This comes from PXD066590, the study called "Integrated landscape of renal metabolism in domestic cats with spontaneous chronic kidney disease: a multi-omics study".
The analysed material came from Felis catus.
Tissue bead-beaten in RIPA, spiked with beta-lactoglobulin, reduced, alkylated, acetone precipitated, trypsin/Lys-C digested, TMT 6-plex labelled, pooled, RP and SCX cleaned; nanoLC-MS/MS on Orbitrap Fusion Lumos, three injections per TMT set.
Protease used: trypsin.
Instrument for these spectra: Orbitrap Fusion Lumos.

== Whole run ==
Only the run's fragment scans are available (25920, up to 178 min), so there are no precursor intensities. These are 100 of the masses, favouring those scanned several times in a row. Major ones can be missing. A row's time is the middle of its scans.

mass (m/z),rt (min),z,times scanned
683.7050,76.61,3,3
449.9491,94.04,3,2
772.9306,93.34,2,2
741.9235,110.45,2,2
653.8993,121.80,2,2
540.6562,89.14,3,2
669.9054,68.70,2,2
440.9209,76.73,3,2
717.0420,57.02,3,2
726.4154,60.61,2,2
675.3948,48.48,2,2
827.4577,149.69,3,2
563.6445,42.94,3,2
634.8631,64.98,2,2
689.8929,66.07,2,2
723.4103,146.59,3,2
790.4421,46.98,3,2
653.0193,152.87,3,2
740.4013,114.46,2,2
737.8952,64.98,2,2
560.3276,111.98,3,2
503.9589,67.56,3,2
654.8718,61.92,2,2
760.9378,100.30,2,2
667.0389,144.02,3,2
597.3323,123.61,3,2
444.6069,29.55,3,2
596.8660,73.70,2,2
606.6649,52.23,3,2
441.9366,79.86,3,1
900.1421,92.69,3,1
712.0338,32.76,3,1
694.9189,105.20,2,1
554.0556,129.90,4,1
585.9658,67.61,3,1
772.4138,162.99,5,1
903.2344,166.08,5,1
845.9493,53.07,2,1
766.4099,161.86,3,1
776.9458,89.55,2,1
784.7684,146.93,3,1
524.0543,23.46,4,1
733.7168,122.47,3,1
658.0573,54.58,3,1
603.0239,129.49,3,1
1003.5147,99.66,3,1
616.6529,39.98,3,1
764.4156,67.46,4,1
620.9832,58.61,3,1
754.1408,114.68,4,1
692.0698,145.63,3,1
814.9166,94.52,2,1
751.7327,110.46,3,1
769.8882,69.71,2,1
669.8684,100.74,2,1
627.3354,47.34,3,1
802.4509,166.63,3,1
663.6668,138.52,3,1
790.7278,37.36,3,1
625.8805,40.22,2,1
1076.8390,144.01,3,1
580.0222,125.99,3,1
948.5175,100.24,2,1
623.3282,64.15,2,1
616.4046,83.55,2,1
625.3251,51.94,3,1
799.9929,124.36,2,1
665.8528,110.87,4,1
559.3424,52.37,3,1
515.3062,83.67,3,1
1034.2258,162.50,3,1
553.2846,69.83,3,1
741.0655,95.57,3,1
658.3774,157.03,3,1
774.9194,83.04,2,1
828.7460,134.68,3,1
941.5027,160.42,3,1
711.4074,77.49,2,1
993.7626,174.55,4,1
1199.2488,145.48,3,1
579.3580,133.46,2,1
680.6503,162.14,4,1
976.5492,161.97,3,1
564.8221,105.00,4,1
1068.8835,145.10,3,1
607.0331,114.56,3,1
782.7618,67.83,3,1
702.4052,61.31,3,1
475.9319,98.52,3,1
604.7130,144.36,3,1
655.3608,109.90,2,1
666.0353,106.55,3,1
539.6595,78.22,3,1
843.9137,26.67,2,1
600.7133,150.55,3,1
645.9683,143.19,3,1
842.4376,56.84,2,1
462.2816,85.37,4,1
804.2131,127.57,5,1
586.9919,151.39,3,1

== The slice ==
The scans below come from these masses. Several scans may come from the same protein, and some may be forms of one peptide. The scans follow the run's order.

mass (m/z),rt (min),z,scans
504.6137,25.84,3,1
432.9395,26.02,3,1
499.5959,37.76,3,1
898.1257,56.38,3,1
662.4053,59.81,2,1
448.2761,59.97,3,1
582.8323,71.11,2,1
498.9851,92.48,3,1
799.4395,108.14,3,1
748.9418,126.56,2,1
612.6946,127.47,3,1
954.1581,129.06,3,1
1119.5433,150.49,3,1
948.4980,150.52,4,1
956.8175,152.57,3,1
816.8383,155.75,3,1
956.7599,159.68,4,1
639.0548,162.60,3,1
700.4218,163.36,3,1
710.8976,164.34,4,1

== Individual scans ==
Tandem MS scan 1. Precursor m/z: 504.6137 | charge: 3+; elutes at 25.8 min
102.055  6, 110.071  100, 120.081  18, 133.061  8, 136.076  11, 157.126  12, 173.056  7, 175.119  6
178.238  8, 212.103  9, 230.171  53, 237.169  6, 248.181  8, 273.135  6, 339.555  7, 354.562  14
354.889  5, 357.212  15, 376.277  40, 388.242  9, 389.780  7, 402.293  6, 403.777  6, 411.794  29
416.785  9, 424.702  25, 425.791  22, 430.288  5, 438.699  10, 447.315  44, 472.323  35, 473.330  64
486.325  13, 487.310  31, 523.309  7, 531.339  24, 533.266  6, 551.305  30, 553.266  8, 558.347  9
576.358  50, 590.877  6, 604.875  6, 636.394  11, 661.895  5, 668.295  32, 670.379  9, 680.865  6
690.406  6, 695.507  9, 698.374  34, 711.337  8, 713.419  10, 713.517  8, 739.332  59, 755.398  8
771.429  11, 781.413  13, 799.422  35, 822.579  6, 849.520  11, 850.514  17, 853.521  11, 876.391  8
Explained peaks: y1 = 376.277, y2 = 447.315, y3 = 576.358, y4 = 713.419, y4²⁺ = 357.212, b2 = 388.242, b3 = 551.305, b4 = 698.374, b5 = 799.422, b7²⁺ = 533.266, y2-NH3 = 430.288, y3-H2O = 558.347, b5-H2O = 781.413, a3 = 523.309, a4 = 670.379, a5 = 771.429, immonium E = 102.055, immonium H = 110.071, immonium F = 120.081, immonium Y = 136.076, tag ion = 230.171
First choice: [+229.1629]-GTYFTHEAK[+229.1629] (very strong)
Source protein: Cell adhesion molecule 1 (CADM1, A0ABI7Y7K9)

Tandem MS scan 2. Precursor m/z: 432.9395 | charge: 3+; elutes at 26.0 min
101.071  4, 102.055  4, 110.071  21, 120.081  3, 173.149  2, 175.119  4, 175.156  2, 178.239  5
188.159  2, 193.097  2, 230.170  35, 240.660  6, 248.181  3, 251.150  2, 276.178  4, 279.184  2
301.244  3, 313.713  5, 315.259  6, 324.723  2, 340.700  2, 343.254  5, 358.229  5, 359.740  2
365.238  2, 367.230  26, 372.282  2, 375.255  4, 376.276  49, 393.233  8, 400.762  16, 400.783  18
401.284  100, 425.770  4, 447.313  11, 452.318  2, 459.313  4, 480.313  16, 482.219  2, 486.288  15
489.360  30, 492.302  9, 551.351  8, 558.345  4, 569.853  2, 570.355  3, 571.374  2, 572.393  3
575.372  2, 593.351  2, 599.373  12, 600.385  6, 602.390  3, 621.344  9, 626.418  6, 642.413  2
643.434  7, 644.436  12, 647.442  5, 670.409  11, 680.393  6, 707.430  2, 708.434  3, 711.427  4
Explained peaks: y1 = 376.276, y2 = 489.360, b1 = 367.230, b2 = 480.313, b2²⁺ = 240.660, b3 = 551.351, b3²⁺ = 276.178, b4 = 680.393, b4²⁺ = 340.700, a2 = 452.318, immonium Q = 101.071, immonium E = 102.055, immonium H = 110.071, tag ion = 230.170
First choice: [+229.1629]-HLAEQLK[+229.1629] (very strong)
Source protein: Vitellogenin domain-containing protein (APOB, A0ABI7X5H2)

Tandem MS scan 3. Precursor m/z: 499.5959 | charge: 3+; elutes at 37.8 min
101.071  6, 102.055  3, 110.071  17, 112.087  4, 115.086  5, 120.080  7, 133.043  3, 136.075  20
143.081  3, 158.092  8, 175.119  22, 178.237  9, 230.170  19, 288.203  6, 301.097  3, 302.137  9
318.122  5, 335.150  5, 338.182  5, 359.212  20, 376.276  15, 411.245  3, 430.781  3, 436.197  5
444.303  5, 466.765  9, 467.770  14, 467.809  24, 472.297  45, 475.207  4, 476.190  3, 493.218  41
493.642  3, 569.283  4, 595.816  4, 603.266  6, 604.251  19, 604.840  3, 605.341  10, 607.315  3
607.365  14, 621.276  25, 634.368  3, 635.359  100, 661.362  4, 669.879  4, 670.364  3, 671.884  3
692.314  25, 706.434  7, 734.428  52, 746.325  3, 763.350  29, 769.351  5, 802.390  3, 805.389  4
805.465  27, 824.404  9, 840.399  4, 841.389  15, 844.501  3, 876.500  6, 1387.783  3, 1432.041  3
Explained peaks: y1 = 175.119, y2 = 335.150, y3 = 436.197, y4 = 493.218, y5 = 621.276, y6 = 692.314, y7 = 763.350, b1 = 359.212, b2 = 472.297, b3 = 635.359, b4 = 734.428, b5 = 805.465, b6 = 876.500, y1-NH3 = 158.092, y2-NH3 = 318.122, y4-H2O = 475.207, y4-NH3 = 476.190, y5-H2O = 603.266, y5-NH3 = 604.251, y5-H2O²⁺ = 302.137, y7-NH3 = 746.325, a2 = 444.303, a3 = 607.365, a4 = 706.434, internal-AA-CO = 115.086, internal-AA = 143.081, immonium Q = 101.071, immonium E = 102.055, immonium R-NH3 = 112.087, immonium C(cam) = 133.043, immonium Y = 136.075, tag ion = 230.170
First choice: [+229.1629]-ELYVAAQGTC[+57.0215]R (very strong)
Source protein: Agrin (AGRN, A0ABI7YBZ4)

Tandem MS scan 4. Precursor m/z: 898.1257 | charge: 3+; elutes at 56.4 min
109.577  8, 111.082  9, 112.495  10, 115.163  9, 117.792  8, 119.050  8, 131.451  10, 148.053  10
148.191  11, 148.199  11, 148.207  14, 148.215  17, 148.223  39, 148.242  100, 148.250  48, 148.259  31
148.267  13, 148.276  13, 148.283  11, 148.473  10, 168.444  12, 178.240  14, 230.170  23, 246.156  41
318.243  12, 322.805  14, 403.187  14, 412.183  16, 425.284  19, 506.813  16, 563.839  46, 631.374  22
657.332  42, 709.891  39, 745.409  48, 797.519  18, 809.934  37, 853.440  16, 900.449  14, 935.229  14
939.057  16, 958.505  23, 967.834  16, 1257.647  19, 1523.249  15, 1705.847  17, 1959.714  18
Explained peaks: y2 = 246.156, y7 = 657.332, y10 = 900.449, b3²⁺ = 425.284, b4²⁺ = 506.813, b5²⁺ = 563.839, b7²⁺ = 709.891, b8²⁺ = 745.409, b9²⁺ = 809.934, b10²⁺ = 853.440, internal-PGAAD = 412.183, tag ion = 230.170
First choice: [+229.1629]-K[+229.1629]YVYNYEAESSSGVPGAADAR (very strong)
Source protein: Vitellogenin domain-containing protein (APOB, A0ABI7X5H2)

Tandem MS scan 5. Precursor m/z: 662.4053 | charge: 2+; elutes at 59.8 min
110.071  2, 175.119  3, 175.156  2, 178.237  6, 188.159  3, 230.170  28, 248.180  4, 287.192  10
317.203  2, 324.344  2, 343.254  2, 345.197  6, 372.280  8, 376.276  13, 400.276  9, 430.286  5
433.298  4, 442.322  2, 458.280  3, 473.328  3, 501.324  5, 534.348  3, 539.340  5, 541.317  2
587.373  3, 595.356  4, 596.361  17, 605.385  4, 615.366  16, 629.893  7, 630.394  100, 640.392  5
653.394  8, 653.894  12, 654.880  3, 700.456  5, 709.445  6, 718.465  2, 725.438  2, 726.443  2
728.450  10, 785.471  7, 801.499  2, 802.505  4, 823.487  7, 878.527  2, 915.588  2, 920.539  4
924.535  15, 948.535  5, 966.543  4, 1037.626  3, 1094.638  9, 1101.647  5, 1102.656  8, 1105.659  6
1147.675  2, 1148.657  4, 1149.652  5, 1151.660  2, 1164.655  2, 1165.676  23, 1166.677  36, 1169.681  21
Explained peaks: y1 = 376.276, y2 = 539.340, y3 = 596.361, y4 = 709.445, y5 = 823.487, y6 = 924.535, y7 = 1037.626, b1 = 287.192, b2 = 400.276, b3 = 501.324, b4 = 615.366, b5 = 728.450, b6 = 785.471, b7 = 948.535, a2 = 372.280, a3 = 473.328, a4 = 587.373, a5 = 700.456, a7 = 920.539, parent-H2O²⁺ = 653.394, parent-NH3²⁺ = 653.894, tag ion = 230.170
First choice: [+229.1629]-GITNLGYK[+229.1629] (very strong)
Source protein: Saccharopine dehydrogenase (NAD(+), L-glutamate-forming) (AASS, A0ABI7W0N0)

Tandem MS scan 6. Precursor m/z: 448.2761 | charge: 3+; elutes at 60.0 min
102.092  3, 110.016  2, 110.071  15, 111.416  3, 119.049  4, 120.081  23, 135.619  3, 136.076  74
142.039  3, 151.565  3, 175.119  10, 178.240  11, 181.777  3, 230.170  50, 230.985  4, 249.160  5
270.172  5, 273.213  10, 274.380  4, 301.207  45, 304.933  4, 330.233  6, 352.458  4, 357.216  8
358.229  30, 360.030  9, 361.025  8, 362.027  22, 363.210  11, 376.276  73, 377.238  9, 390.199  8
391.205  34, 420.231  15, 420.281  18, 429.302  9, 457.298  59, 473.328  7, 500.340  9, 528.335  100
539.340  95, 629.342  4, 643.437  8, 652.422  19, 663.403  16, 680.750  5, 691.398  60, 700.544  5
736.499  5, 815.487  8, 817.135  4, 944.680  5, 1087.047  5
Explained peaks: y1 = 376.276, y2 = 539.340, y2²⁺ = 270.172, y3 = 652.422, y4 = 815.487, b1 = 358.229, b2 = 457.298, b3 = 528.335, b4 = 691.398, a1 = 330.233, a2 = 429.302, a3 = 500.340, a4 = 663.403, immonium Y = 136.076, tag ion = 230.170
First choice: [+229.1629]-QVAYIYK[+229.1629] (very strong)
Source protein: Adenylyl cyclase-associated protein (CAP1, A0ABI8AJ08)

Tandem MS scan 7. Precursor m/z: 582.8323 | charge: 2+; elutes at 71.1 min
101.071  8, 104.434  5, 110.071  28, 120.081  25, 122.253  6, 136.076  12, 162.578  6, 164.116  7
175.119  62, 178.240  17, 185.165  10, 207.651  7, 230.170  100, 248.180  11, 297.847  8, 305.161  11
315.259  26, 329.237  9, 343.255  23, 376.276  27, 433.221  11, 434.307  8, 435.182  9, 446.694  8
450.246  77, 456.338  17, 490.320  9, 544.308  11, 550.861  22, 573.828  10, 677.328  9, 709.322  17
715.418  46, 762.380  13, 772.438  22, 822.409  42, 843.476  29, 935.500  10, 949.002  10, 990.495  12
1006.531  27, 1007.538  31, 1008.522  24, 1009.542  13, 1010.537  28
Explained peaks: y1 = 175.119, y4 = 450.246, y7 = 709.322, y8 = 822.409, b1 = 343.255, b2 = 456.338, b5 = 715.418, b6 = 772.438, b7 = 843.476, y2-NH3 = 305.161, y4-NH3 = 433.221, a1 = 315.259, parent-H2O²⁺ = 573.828, immonium F = 120.081, tag ion = 230.170
First choice: [+229.1629]-ILGSDGAFR (very strong)
Source protein: VWFA domain-containing protein (ITGA2, A0ABI7XWL7)

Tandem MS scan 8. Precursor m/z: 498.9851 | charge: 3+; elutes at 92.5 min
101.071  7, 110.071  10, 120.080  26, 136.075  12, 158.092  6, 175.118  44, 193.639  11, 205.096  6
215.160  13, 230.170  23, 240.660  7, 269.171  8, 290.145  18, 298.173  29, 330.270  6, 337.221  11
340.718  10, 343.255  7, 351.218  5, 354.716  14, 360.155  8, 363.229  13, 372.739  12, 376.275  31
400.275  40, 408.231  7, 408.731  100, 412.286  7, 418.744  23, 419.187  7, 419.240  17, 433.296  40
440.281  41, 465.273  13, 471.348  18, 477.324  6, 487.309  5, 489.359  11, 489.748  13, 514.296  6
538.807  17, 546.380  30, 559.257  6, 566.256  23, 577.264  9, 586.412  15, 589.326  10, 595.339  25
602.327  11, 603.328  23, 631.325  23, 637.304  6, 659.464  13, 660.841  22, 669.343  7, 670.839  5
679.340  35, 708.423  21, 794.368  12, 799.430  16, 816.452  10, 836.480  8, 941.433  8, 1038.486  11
Explained peaks: y1 = 376.275, y2 = 433.296, y3 = 546.380, y4 = 659.464, b1 = 343.255, b2²⁺ = 240.660, b3 = 595.339, b3²⁺ = 298.173, b4 = 708.423, b4²⁺ = 354.716, b5 = 836.480, b5²⁺ = 418.744, immonium Q = 101.071, immonium H = 110.071, tag ion = 230.170
First choice: [+229.1629]-LHDLQLLGK[+229.1629] (very strong)
Source protein: Vitellogenin domain-containing protein (APOB, A0ABI7X5H2)

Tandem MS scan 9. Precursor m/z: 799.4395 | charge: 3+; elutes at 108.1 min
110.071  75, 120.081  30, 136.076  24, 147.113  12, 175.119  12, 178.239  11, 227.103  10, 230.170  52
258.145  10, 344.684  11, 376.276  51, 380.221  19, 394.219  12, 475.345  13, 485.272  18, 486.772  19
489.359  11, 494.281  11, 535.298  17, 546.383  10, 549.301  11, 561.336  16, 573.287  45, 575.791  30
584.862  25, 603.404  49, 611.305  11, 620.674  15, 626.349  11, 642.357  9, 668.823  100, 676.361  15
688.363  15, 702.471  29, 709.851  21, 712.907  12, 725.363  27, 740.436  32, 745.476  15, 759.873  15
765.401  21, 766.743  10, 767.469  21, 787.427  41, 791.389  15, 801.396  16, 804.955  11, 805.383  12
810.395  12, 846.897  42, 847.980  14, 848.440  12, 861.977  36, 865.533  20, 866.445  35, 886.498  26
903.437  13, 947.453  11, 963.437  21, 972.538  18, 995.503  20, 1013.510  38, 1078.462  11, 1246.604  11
Explained peaks: y1 = 376.276, y2 = 475.345, y3 = 546.383, y4 = 603.404, y5 = 702.471, y6 = 865.533, b4 = 688.363, b4²⁺ = 344.684, b5 = 787.427, b5²⁺ = 394.219, b6 = 886.498, b7²⁺ = 494.281, b11²⁺ = 709.851, b7-H2O²⁺ = 485.272, b8-H2O²⁺ = 549.301, immonium H = 110.071, immonium Y = 136.076, tag ion = 230.170
First choice: [+229.1629]-HTGYVVTQMDGLYVGAVK[+229.1629] (very strong)
Source protein: Phospholipase B-like (PLBD1, A0ABI7ZFE1)

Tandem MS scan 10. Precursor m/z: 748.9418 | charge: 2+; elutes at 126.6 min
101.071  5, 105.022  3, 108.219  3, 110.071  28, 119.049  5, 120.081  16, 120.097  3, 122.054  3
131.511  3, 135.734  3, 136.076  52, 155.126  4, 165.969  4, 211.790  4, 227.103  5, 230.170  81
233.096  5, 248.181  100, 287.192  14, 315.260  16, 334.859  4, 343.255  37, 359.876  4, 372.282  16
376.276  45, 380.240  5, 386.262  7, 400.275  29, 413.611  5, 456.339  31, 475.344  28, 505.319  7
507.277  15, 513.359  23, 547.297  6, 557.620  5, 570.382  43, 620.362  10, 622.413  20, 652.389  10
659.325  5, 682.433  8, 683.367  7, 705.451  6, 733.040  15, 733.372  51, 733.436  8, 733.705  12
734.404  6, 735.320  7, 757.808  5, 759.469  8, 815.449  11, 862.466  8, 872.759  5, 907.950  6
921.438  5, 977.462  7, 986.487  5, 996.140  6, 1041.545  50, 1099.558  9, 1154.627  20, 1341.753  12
Explained peaks: y1 = 376.276, y2 = 505.319, y3 = 652.389, y4 = 815.449, y6 = 1041.545, y7 = 1154.627, b1 = 343.255, b2 = 456.339, b4 = 682.433, a1 = 315.260, immonium F = 120.081, immonium Y = 136.076, tag ion = 230.170
First choice: [+229.1629]-ILPEYFEK[+229.1629] (very strong)
Source protein: Vitellogenin domain-containing protein (APOB, A0ABI7X5H2)

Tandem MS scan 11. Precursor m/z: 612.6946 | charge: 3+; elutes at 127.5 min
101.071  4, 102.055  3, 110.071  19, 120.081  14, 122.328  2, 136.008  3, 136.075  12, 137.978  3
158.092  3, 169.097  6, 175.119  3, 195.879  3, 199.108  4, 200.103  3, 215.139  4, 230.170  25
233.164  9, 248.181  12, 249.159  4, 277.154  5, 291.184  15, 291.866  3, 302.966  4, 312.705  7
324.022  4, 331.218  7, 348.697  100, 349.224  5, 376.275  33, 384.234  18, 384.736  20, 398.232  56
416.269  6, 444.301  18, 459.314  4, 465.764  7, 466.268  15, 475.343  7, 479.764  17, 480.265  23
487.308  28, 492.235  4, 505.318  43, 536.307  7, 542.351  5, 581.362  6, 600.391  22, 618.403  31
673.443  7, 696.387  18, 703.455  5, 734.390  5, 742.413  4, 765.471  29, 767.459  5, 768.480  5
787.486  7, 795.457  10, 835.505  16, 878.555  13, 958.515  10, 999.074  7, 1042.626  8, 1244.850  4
Explained peaks: y1 = 376.275, y2 = 505.318, y3 = 618.403, y4 = 765.471, y5 = 878.555, b1 = 331.218, b2 = 444.301, b3 = 581.362, b3²⁺ = 291.184, b4 = 696.387, b4²⁺ = 348.697, b5 = 795.457, b5²⁺ = 398.232, b6 = 958.515, b6²⁺ = 479.764, b7²⁺ = 536.307, y2-H2O = 487.308, y3-H2O = 600.391, a5 = 767.459, internal-YL-CO = 249.159, internal-YL = 277.154, immonium E = 102.055, immonium H = 110.071, immonium F = 120.081, immonium Y = 136.075, tag ion = 230.170
First choice: [+229.1629]-TIHDVYLFIEK[+229.1629] (very strong)
Source protein: Vitellogenin domain-containing protein (APOB, A0ABI7X5H2)

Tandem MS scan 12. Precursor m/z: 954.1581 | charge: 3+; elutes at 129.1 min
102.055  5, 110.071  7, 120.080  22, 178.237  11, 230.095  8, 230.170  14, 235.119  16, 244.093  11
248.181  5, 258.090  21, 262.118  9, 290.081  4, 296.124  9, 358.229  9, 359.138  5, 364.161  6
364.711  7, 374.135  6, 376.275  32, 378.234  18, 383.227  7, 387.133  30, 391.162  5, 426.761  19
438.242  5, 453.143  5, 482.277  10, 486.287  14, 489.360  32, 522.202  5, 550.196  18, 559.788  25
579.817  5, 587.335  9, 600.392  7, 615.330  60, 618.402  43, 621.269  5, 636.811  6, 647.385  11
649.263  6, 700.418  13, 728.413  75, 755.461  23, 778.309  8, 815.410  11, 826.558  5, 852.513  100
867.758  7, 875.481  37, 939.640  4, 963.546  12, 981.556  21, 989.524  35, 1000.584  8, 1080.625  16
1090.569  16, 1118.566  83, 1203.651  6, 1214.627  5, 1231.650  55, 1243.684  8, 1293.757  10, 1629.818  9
Explained peaks: y1 = 376.275, y2 = 489.360, y3 = 618.402, y4 = 755.461, y4²⁺ = 378.234, y5 = 852.513, y5²⁺ = 426.761, y6 = 981.556, y7 = 1080.625, y8 = 1243.684, y11 = 1629.818, y11²⁺ = 815.410, b2 = 358.229, b3 = 486.287, b4 = 615.330, b5 = 728.413, b6 = 875.481, b7 = 989.524, b8 = 1118.566, b9 = 1231.650, y3-H2O = 600.392, y6-H2O = 963.546, y6-H2O²⁺ = 482.277, b9-NH3 = 1214.627, a4 = 587.335, a5 = 700.418, a8 = 1090.569, a9 = 1203.651, internal-PC[+57.0215]-CO = 230.095, internal-PH = 235.119, internal-NE = 244.093, internal-PC[+57.0215] = 258.090, internal-FN = 262.118, internal-C[+57.0215]E = 290.081, internal-EPH = 364.161, internal-PC[+57.0215]E = 387.133, internal-FNE = 391.162, internal-C[+57.0215]EY = 453.143, internal-PC[+57.0215]EY = 550.196, internal-PC[+57.0215]EYV = 649.263, internal-PC[+57.0215]EYVE = 778.309, immonium E = 102.055, immonium H = 110.071, immonium F = 120.080, tag ion = 230.170
First choice: [+229.1629]-GAQEIFNELPC[+57.0215]EYVEPHELK[+229.1629] (very strong)
Source protein: Saccharopine dehydrogenase (NAD(+), L-glutamate-forming) (AASS, A0ABI7W0N0)

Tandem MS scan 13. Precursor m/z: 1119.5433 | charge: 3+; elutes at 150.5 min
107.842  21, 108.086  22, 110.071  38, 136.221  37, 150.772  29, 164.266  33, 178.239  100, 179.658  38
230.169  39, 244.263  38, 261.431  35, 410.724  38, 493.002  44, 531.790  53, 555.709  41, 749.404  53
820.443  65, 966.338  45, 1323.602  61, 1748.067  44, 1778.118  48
Explained peaks: y11 = 1323.602, b5 = 749.404, b6 = 820.443, immonium H = 110.071, tag ion = 230.169
First choice: [+229.1629]-TTVSMALEEYLVC[+57.0215]HGIPC[+57.0215]YTLDGDNIR (weak)
Source protein: Uncharacterized protein (PAPSS1, A0ABI7ZHP6), if the peptide is right

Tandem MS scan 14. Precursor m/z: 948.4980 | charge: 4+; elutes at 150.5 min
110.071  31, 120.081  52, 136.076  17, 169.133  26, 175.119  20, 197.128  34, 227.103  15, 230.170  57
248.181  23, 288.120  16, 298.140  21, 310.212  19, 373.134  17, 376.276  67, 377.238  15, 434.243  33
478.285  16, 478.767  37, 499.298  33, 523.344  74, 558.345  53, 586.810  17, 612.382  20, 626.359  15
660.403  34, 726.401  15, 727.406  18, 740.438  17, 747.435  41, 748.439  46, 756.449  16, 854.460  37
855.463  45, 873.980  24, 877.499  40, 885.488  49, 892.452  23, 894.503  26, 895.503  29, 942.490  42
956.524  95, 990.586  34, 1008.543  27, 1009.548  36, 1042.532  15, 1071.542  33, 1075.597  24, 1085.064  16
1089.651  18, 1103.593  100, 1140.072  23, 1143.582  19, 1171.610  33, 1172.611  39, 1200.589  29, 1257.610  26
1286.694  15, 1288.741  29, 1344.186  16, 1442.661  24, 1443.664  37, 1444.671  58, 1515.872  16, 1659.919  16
Explained peaks: -
First choice: not identified
Seems to contain ions of: [+229.1629]-FTFTQSEADADILYNFSHFK[+229.1629], 3+, precursor 947.15. Ions: y1 = 376.276, b2 = 478.285, y2 = 523.344, y3 = 660.403, b4 = 726.401, y4 = 747.435, b5 = 854.460, y5 = 894.503, y6 = 1008.543, y7 = 1171.610, b11 = 1442.661

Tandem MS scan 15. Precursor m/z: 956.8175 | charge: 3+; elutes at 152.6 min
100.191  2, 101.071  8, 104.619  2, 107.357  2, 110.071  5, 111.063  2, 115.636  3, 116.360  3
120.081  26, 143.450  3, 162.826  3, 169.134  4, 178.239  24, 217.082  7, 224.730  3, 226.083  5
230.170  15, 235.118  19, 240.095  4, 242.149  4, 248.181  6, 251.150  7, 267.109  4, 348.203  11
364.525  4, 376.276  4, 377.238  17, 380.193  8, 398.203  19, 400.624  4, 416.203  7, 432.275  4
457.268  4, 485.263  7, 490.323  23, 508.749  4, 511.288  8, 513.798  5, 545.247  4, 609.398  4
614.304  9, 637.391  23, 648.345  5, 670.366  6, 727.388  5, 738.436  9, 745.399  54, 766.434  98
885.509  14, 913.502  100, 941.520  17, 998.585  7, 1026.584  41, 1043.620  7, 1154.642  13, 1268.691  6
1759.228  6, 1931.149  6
Explained peaks: y3 = 398.203, y4 = 511.288, y5 = 648.345, y6 = 745.399, y8 = 941.520, b1 = 377.238, b2 = 490.323, b3 = 637.391, b4 = 766.434, b5 = 913.502, b6 = 1026.584, b7 = 1154.642, b8 = 1268.691, y3-H2O = 380.193, y6-H2O = 727.388, a3 = 609.398, a4 = 738.436, a5 = 885.509, a6 = 998.585, internal-DT = 217.082, internal-PH = 235.118, internal-IQ = 242.149, internal-HL = 251.150, internal-HE = 267.109, internal-PHL = 348.203, internal-PHLH = 485.263, internal-PHLHE = 614.304, immonium Q = 101.071, immonium H = 110.071, immonium F = 120.081, tag ion = 230.170
First choice: [+229.1629]-FIFEFIQNADTDQEPVPHLHEL (very strong)
Source protein: Peptidase M20 dimerisation domain-containing protein (PM20D1, A0ABI7XTH0)

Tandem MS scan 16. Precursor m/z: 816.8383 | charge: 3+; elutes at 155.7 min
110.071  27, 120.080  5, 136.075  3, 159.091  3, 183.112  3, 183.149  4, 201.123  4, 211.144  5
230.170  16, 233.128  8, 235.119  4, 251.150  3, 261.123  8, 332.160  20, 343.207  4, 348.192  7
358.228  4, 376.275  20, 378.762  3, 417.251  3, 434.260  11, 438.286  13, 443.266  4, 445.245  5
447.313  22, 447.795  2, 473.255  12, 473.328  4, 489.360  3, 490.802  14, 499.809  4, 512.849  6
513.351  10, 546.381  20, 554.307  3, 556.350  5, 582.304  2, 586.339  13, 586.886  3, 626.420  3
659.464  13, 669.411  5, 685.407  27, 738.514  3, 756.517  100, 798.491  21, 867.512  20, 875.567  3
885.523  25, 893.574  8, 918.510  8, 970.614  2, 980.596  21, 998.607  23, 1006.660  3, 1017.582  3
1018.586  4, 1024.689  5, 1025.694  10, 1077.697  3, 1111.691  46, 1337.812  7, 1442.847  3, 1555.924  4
Explained peaks: y1 = 376.275, y2 = 447.313, y3 = 546.381, y4 = 659.464, y5 = 756.517, y5²⁺ = 378.762, y6 = 893.574, y7 = 1006.660, y8 = 1077.697, y10 = 1337.812, y10²⁺ = 669.411, b1 = 358.228, b2 = 473.255, b3 = 586.339, b4 = 685.407, b5 = 798.491, b6 = 885.523, b7 = 998.607, b8 = 1111.691, b11 = 1442.847, b12 = 1555.924, b6-H2O = 867.512, b7-H2O = 980.596, a7 = 970.614, internal-IS-H2O = 183.112, internal-LP-CO = 183.149, internal-IS = 201.123, internal-LP = 211.144, internal-PY-CO = 233.128, internal-HP = 235.119, internal-LH = 251.150, internal-PY = 261.123, internal-PYA = 332.160, internal-YAL = 348.192, internal-LPYA = 445.245, internal-PYALH = 582.304, immonium H = 110.071, immonium Y = 136.075, tag ion = 230.170
First choice: [+229.1629]-QDLVISLLPYALHPLVAK[+229.1629] (very strong)
Source protein: Saccharopine dehydrogenase (NAD(+), L-glutamate-forming) (AASS, A0ABI7W0N0)

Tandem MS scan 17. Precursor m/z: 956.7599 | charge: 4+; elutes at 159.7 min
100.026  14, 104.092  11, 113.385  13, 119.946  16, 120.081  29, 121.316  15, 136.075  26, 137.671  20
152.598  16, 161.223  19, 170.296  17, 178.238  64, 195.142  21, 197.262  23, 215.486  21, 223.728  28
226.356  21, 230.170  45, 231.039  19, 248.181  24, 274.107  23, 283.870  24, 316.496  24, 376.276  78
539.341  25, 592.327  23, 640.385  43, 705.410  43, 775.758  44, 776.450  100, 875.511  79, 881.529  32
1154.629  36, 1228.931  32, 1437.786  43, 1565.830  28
Explained peaks: y1 = 376.276, y2 = 539.341, y3 = 640.385, y5 = 881.529, y8 = 1154.629, y11 = 1437.786, y13 = 1565.830, b4 = 592.327, b5 = 705.410, b6 = 776.450, b7 = 875.511, immonium F = 120.081, immonium Y = 136.075, tag ion = 230.170
First choice: [+229.1629]-FGSALAVLDFNQDGVPDLAVGAPSVGSEQLTYK[+229.1629] (strong)
Source protein: Phosphatidylinositol-glycan-specific phospholipase D (GPLD1, A0ABI7ZE68)

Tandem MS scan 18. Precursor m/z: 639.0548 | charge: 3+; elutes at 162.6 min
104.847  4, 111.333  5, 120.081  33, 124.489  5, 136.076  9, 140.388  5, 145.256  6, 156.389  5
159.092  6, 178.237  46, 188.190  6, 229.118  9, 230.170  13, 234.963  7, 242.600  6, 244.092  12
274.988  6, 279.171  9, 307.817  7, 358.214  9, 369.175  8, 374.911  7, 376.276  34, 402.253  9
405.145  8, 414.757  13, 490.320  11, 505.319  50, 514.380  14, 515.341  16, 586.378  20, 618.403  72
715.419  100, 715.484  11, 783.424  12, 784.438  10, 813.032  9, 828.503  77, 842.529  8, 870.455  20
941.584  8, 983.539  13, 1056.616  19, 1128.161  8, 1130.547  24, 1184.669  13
Explained peaks: y1 = 376.276, y2 = 505.319, y3 = 618.403, b2 = 402.253, b3 = 515.341, b4 = 586.378, b5 = 715.419, b6 = 828.503, b7 = 941.584, b8 = 1056.616, b9 = 1184.669, internal-ID = 229.118, internal-DQ = 244.092, tag ion = 230.170
First choice: [+229.1629]-TAIAEIIDQIIEK[+229.1629] (very strong)
Source protein: Vitellogenin domain-containing protein (APOB, A0ABI7X5H2)

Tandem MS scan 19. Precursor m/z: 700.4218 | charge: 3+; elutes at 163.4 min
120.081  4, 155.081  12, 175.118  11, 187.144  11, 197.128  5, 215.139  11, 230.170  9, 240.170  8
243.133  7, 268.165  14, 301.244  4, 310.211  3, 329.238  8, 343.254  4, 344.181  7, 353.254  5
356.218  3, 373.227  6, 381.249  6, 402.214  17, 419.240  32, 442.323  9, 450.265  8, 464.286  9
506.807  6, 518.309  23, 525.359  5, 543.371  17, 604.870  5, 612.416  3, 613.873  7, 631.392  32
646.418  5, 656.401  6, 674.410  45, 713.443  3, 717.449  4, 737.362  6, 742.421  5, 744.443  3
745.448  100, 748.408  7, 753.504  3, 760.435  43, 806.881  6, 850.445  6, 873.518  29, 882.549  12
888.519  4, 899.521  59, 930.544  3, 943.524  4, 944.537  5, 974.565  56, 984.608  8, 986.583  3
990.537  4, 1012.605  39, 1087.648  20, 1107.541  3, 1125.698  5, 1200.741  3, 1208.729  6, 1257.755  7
Explained peaks: y1 = 175.118, y3 = 419.240, y4 = 518.309, y5 = 631.392, y6 = 760.435, y7 = 873.518, y8 = 974.565, y9 = 1087.648, y10 = 1200.741, y11 = 1257.755, b1 = 329.238, b2 = 442.323, b3 = 543.371, b4 = 674.410, b5 = 745.448, b7 = 899.521, b8 = 1012.605, b9 = 1125.698, y3-NH3 = 402.214, y6-H2O = 742.421, b3-H2O = 525.359, b4-H2O = 656.401, b10-H2O = 1208.729, a1 = 301.244, a4 = 646.418, a5 = 717.449, a8 = 984.608, internal-PG = 155.081, internal-LT-CO = 187.144, internal-VP = 197.128, internal-LT = 215.139, internal-LE = 243.133, internal-PGL = 268.165, internal-IVP = 310.211, internal-TLE = 344.181, internal-LEI = 356.218, internal-PGLI = 381.249, immonium F = 120.081, tag ion = 230.170
First choice: [+229.1629]-VLTMAPGLITLEIVPFR (very strong)
Source protein: Uncharacterized protein (PAPSS1, A0ABI7ZHP6)

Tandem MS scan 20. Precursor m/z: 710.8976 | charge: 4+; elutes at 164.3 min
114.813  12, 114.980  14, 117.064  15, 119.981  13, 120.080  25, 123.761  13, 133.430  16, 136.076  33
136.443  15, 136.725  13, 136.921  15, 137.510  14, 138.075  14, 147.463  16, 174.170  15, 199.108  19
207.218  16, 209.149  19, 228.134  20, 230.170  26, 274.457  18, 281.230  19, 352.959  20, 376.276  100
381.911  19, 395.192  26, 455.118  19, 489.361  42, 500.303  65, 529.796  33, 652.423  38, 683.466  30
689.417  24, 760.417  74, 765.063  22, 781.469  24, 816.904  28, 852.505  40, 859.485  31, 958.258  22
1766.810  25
Explained peaks: y1 = 376.276, y2 = 489.361, y3 = 652.423, y4 = 781.469, y5 = 852.505, b4 = 500.303, b6 = 760.417, b7 = 859.485, internal-VQ = 228.134, immonium F = 120.080, immonium Y = 136.076, tag ion = 230.170
First choice: [+229.1629]-AGAAPYVQAFDSLLTGPVAEYLK[+229.1629] at M+1 (strong)
Source protein: Adenylyl cyclase-associated protein (CAP1, A0ABI8AJ08)

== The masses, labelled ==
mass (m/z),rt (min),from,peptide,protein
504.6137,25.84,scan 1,[+229.1629]-GTYFTHEAK[+229.1629],CADM1
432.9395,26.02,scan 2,[+229.1629]-HLAEQLK[+229.1629],APOB
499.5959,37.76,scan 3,[+229.1629]-ELYVAAQGTC[+57.0215]R,AGRN
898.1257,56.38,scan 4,[+229.1629]-K[+229.1629]YVYNYEAESSSGVPGAADAR,APOB
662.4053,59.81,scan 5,[+229.1629]-GITNLGYK[+229.1629],AASS
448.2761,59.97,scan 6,[+229.1629]-QVAYIYK[+229.1629],CAP1
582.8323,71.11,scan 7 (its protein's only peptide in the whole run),[+229.1629]-ILGSDGAFR,ITGA2 (rests on one peptide)
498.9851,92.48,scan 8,[+229.1629]-LHDLQLLGK[+229.1629],APOB
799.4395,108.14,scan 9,[+229.1629]-HTGYVVTQMDGLYVGAVK[+229.1629],PLBD1
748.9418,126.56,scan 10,[+229.1629]-ILPEYFEK[+229.1629],APOB
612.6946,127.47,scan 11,[+229.1629]-TIHDVYLFIEK[+229.1629],APOB
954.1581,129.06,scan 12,[+229.1629]-GAQEIFNELPC[+57.0215]EYVEPHELK[+229.1629],AASS
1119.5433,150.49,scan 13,[+229.1629]-TTVSMALEEYLVC[+57.0215]HGIPC[+57.0215]YTLDGDNIR (uncertain),"PAPSS1, if the peptide is right"
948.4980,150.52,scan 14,no label,-
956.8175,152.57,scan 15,[+229.1629]-FIFEFIQNADTDQEPVPHLHEL,PM20D1
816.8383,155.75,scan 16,[+229.1629]-QDLVISLLPYALHPLVAK[+229.1629],AASS
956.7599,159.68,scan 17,[+229.1629]-FGSALAVLDFNQDGVPDLAVGAPSVGSEQLTYK[+229.1629],GPLD1
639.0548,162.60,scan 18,[+229.1629]-TAIAEIIDQIIEK[+229.1629],APOB
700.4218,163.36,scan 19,[+229.1629]-VLTMAPGLITLEIVPFR,PAPSS1
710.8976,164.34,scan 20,[+229.1629]-AGAAPYVQAFDSLLTGPVAEYLK[+229.1629] at M+1,CAP1

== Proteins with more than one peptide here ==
- Scans 2, 4, 8, 10, 11 and 18: 6 peptides of Vitellogenin domain-containing protein (APOB, A0ABI7X5H2). These scans cover residues 46-66, 784-792, 2071-2078, 2191-2203, 2220-2230 and 2275-2281 of its 4441 residues.
- Scans 5, 12 and 16: 3 peptides of Saccharopine dehydrogenase (NAD(+), L-glutamate-forming) (AASS, A0ABI7W0N0). These scans cover residues 122-129, 303-322 and 620-637 of its 999 residues.
- Scans 6 and 20: 2 peptides of Adenylyl cyclase-associated protein (CAP1, A0ABI8AJ08). These scans cover residues 42-64 and 353-359 of its 479 residues.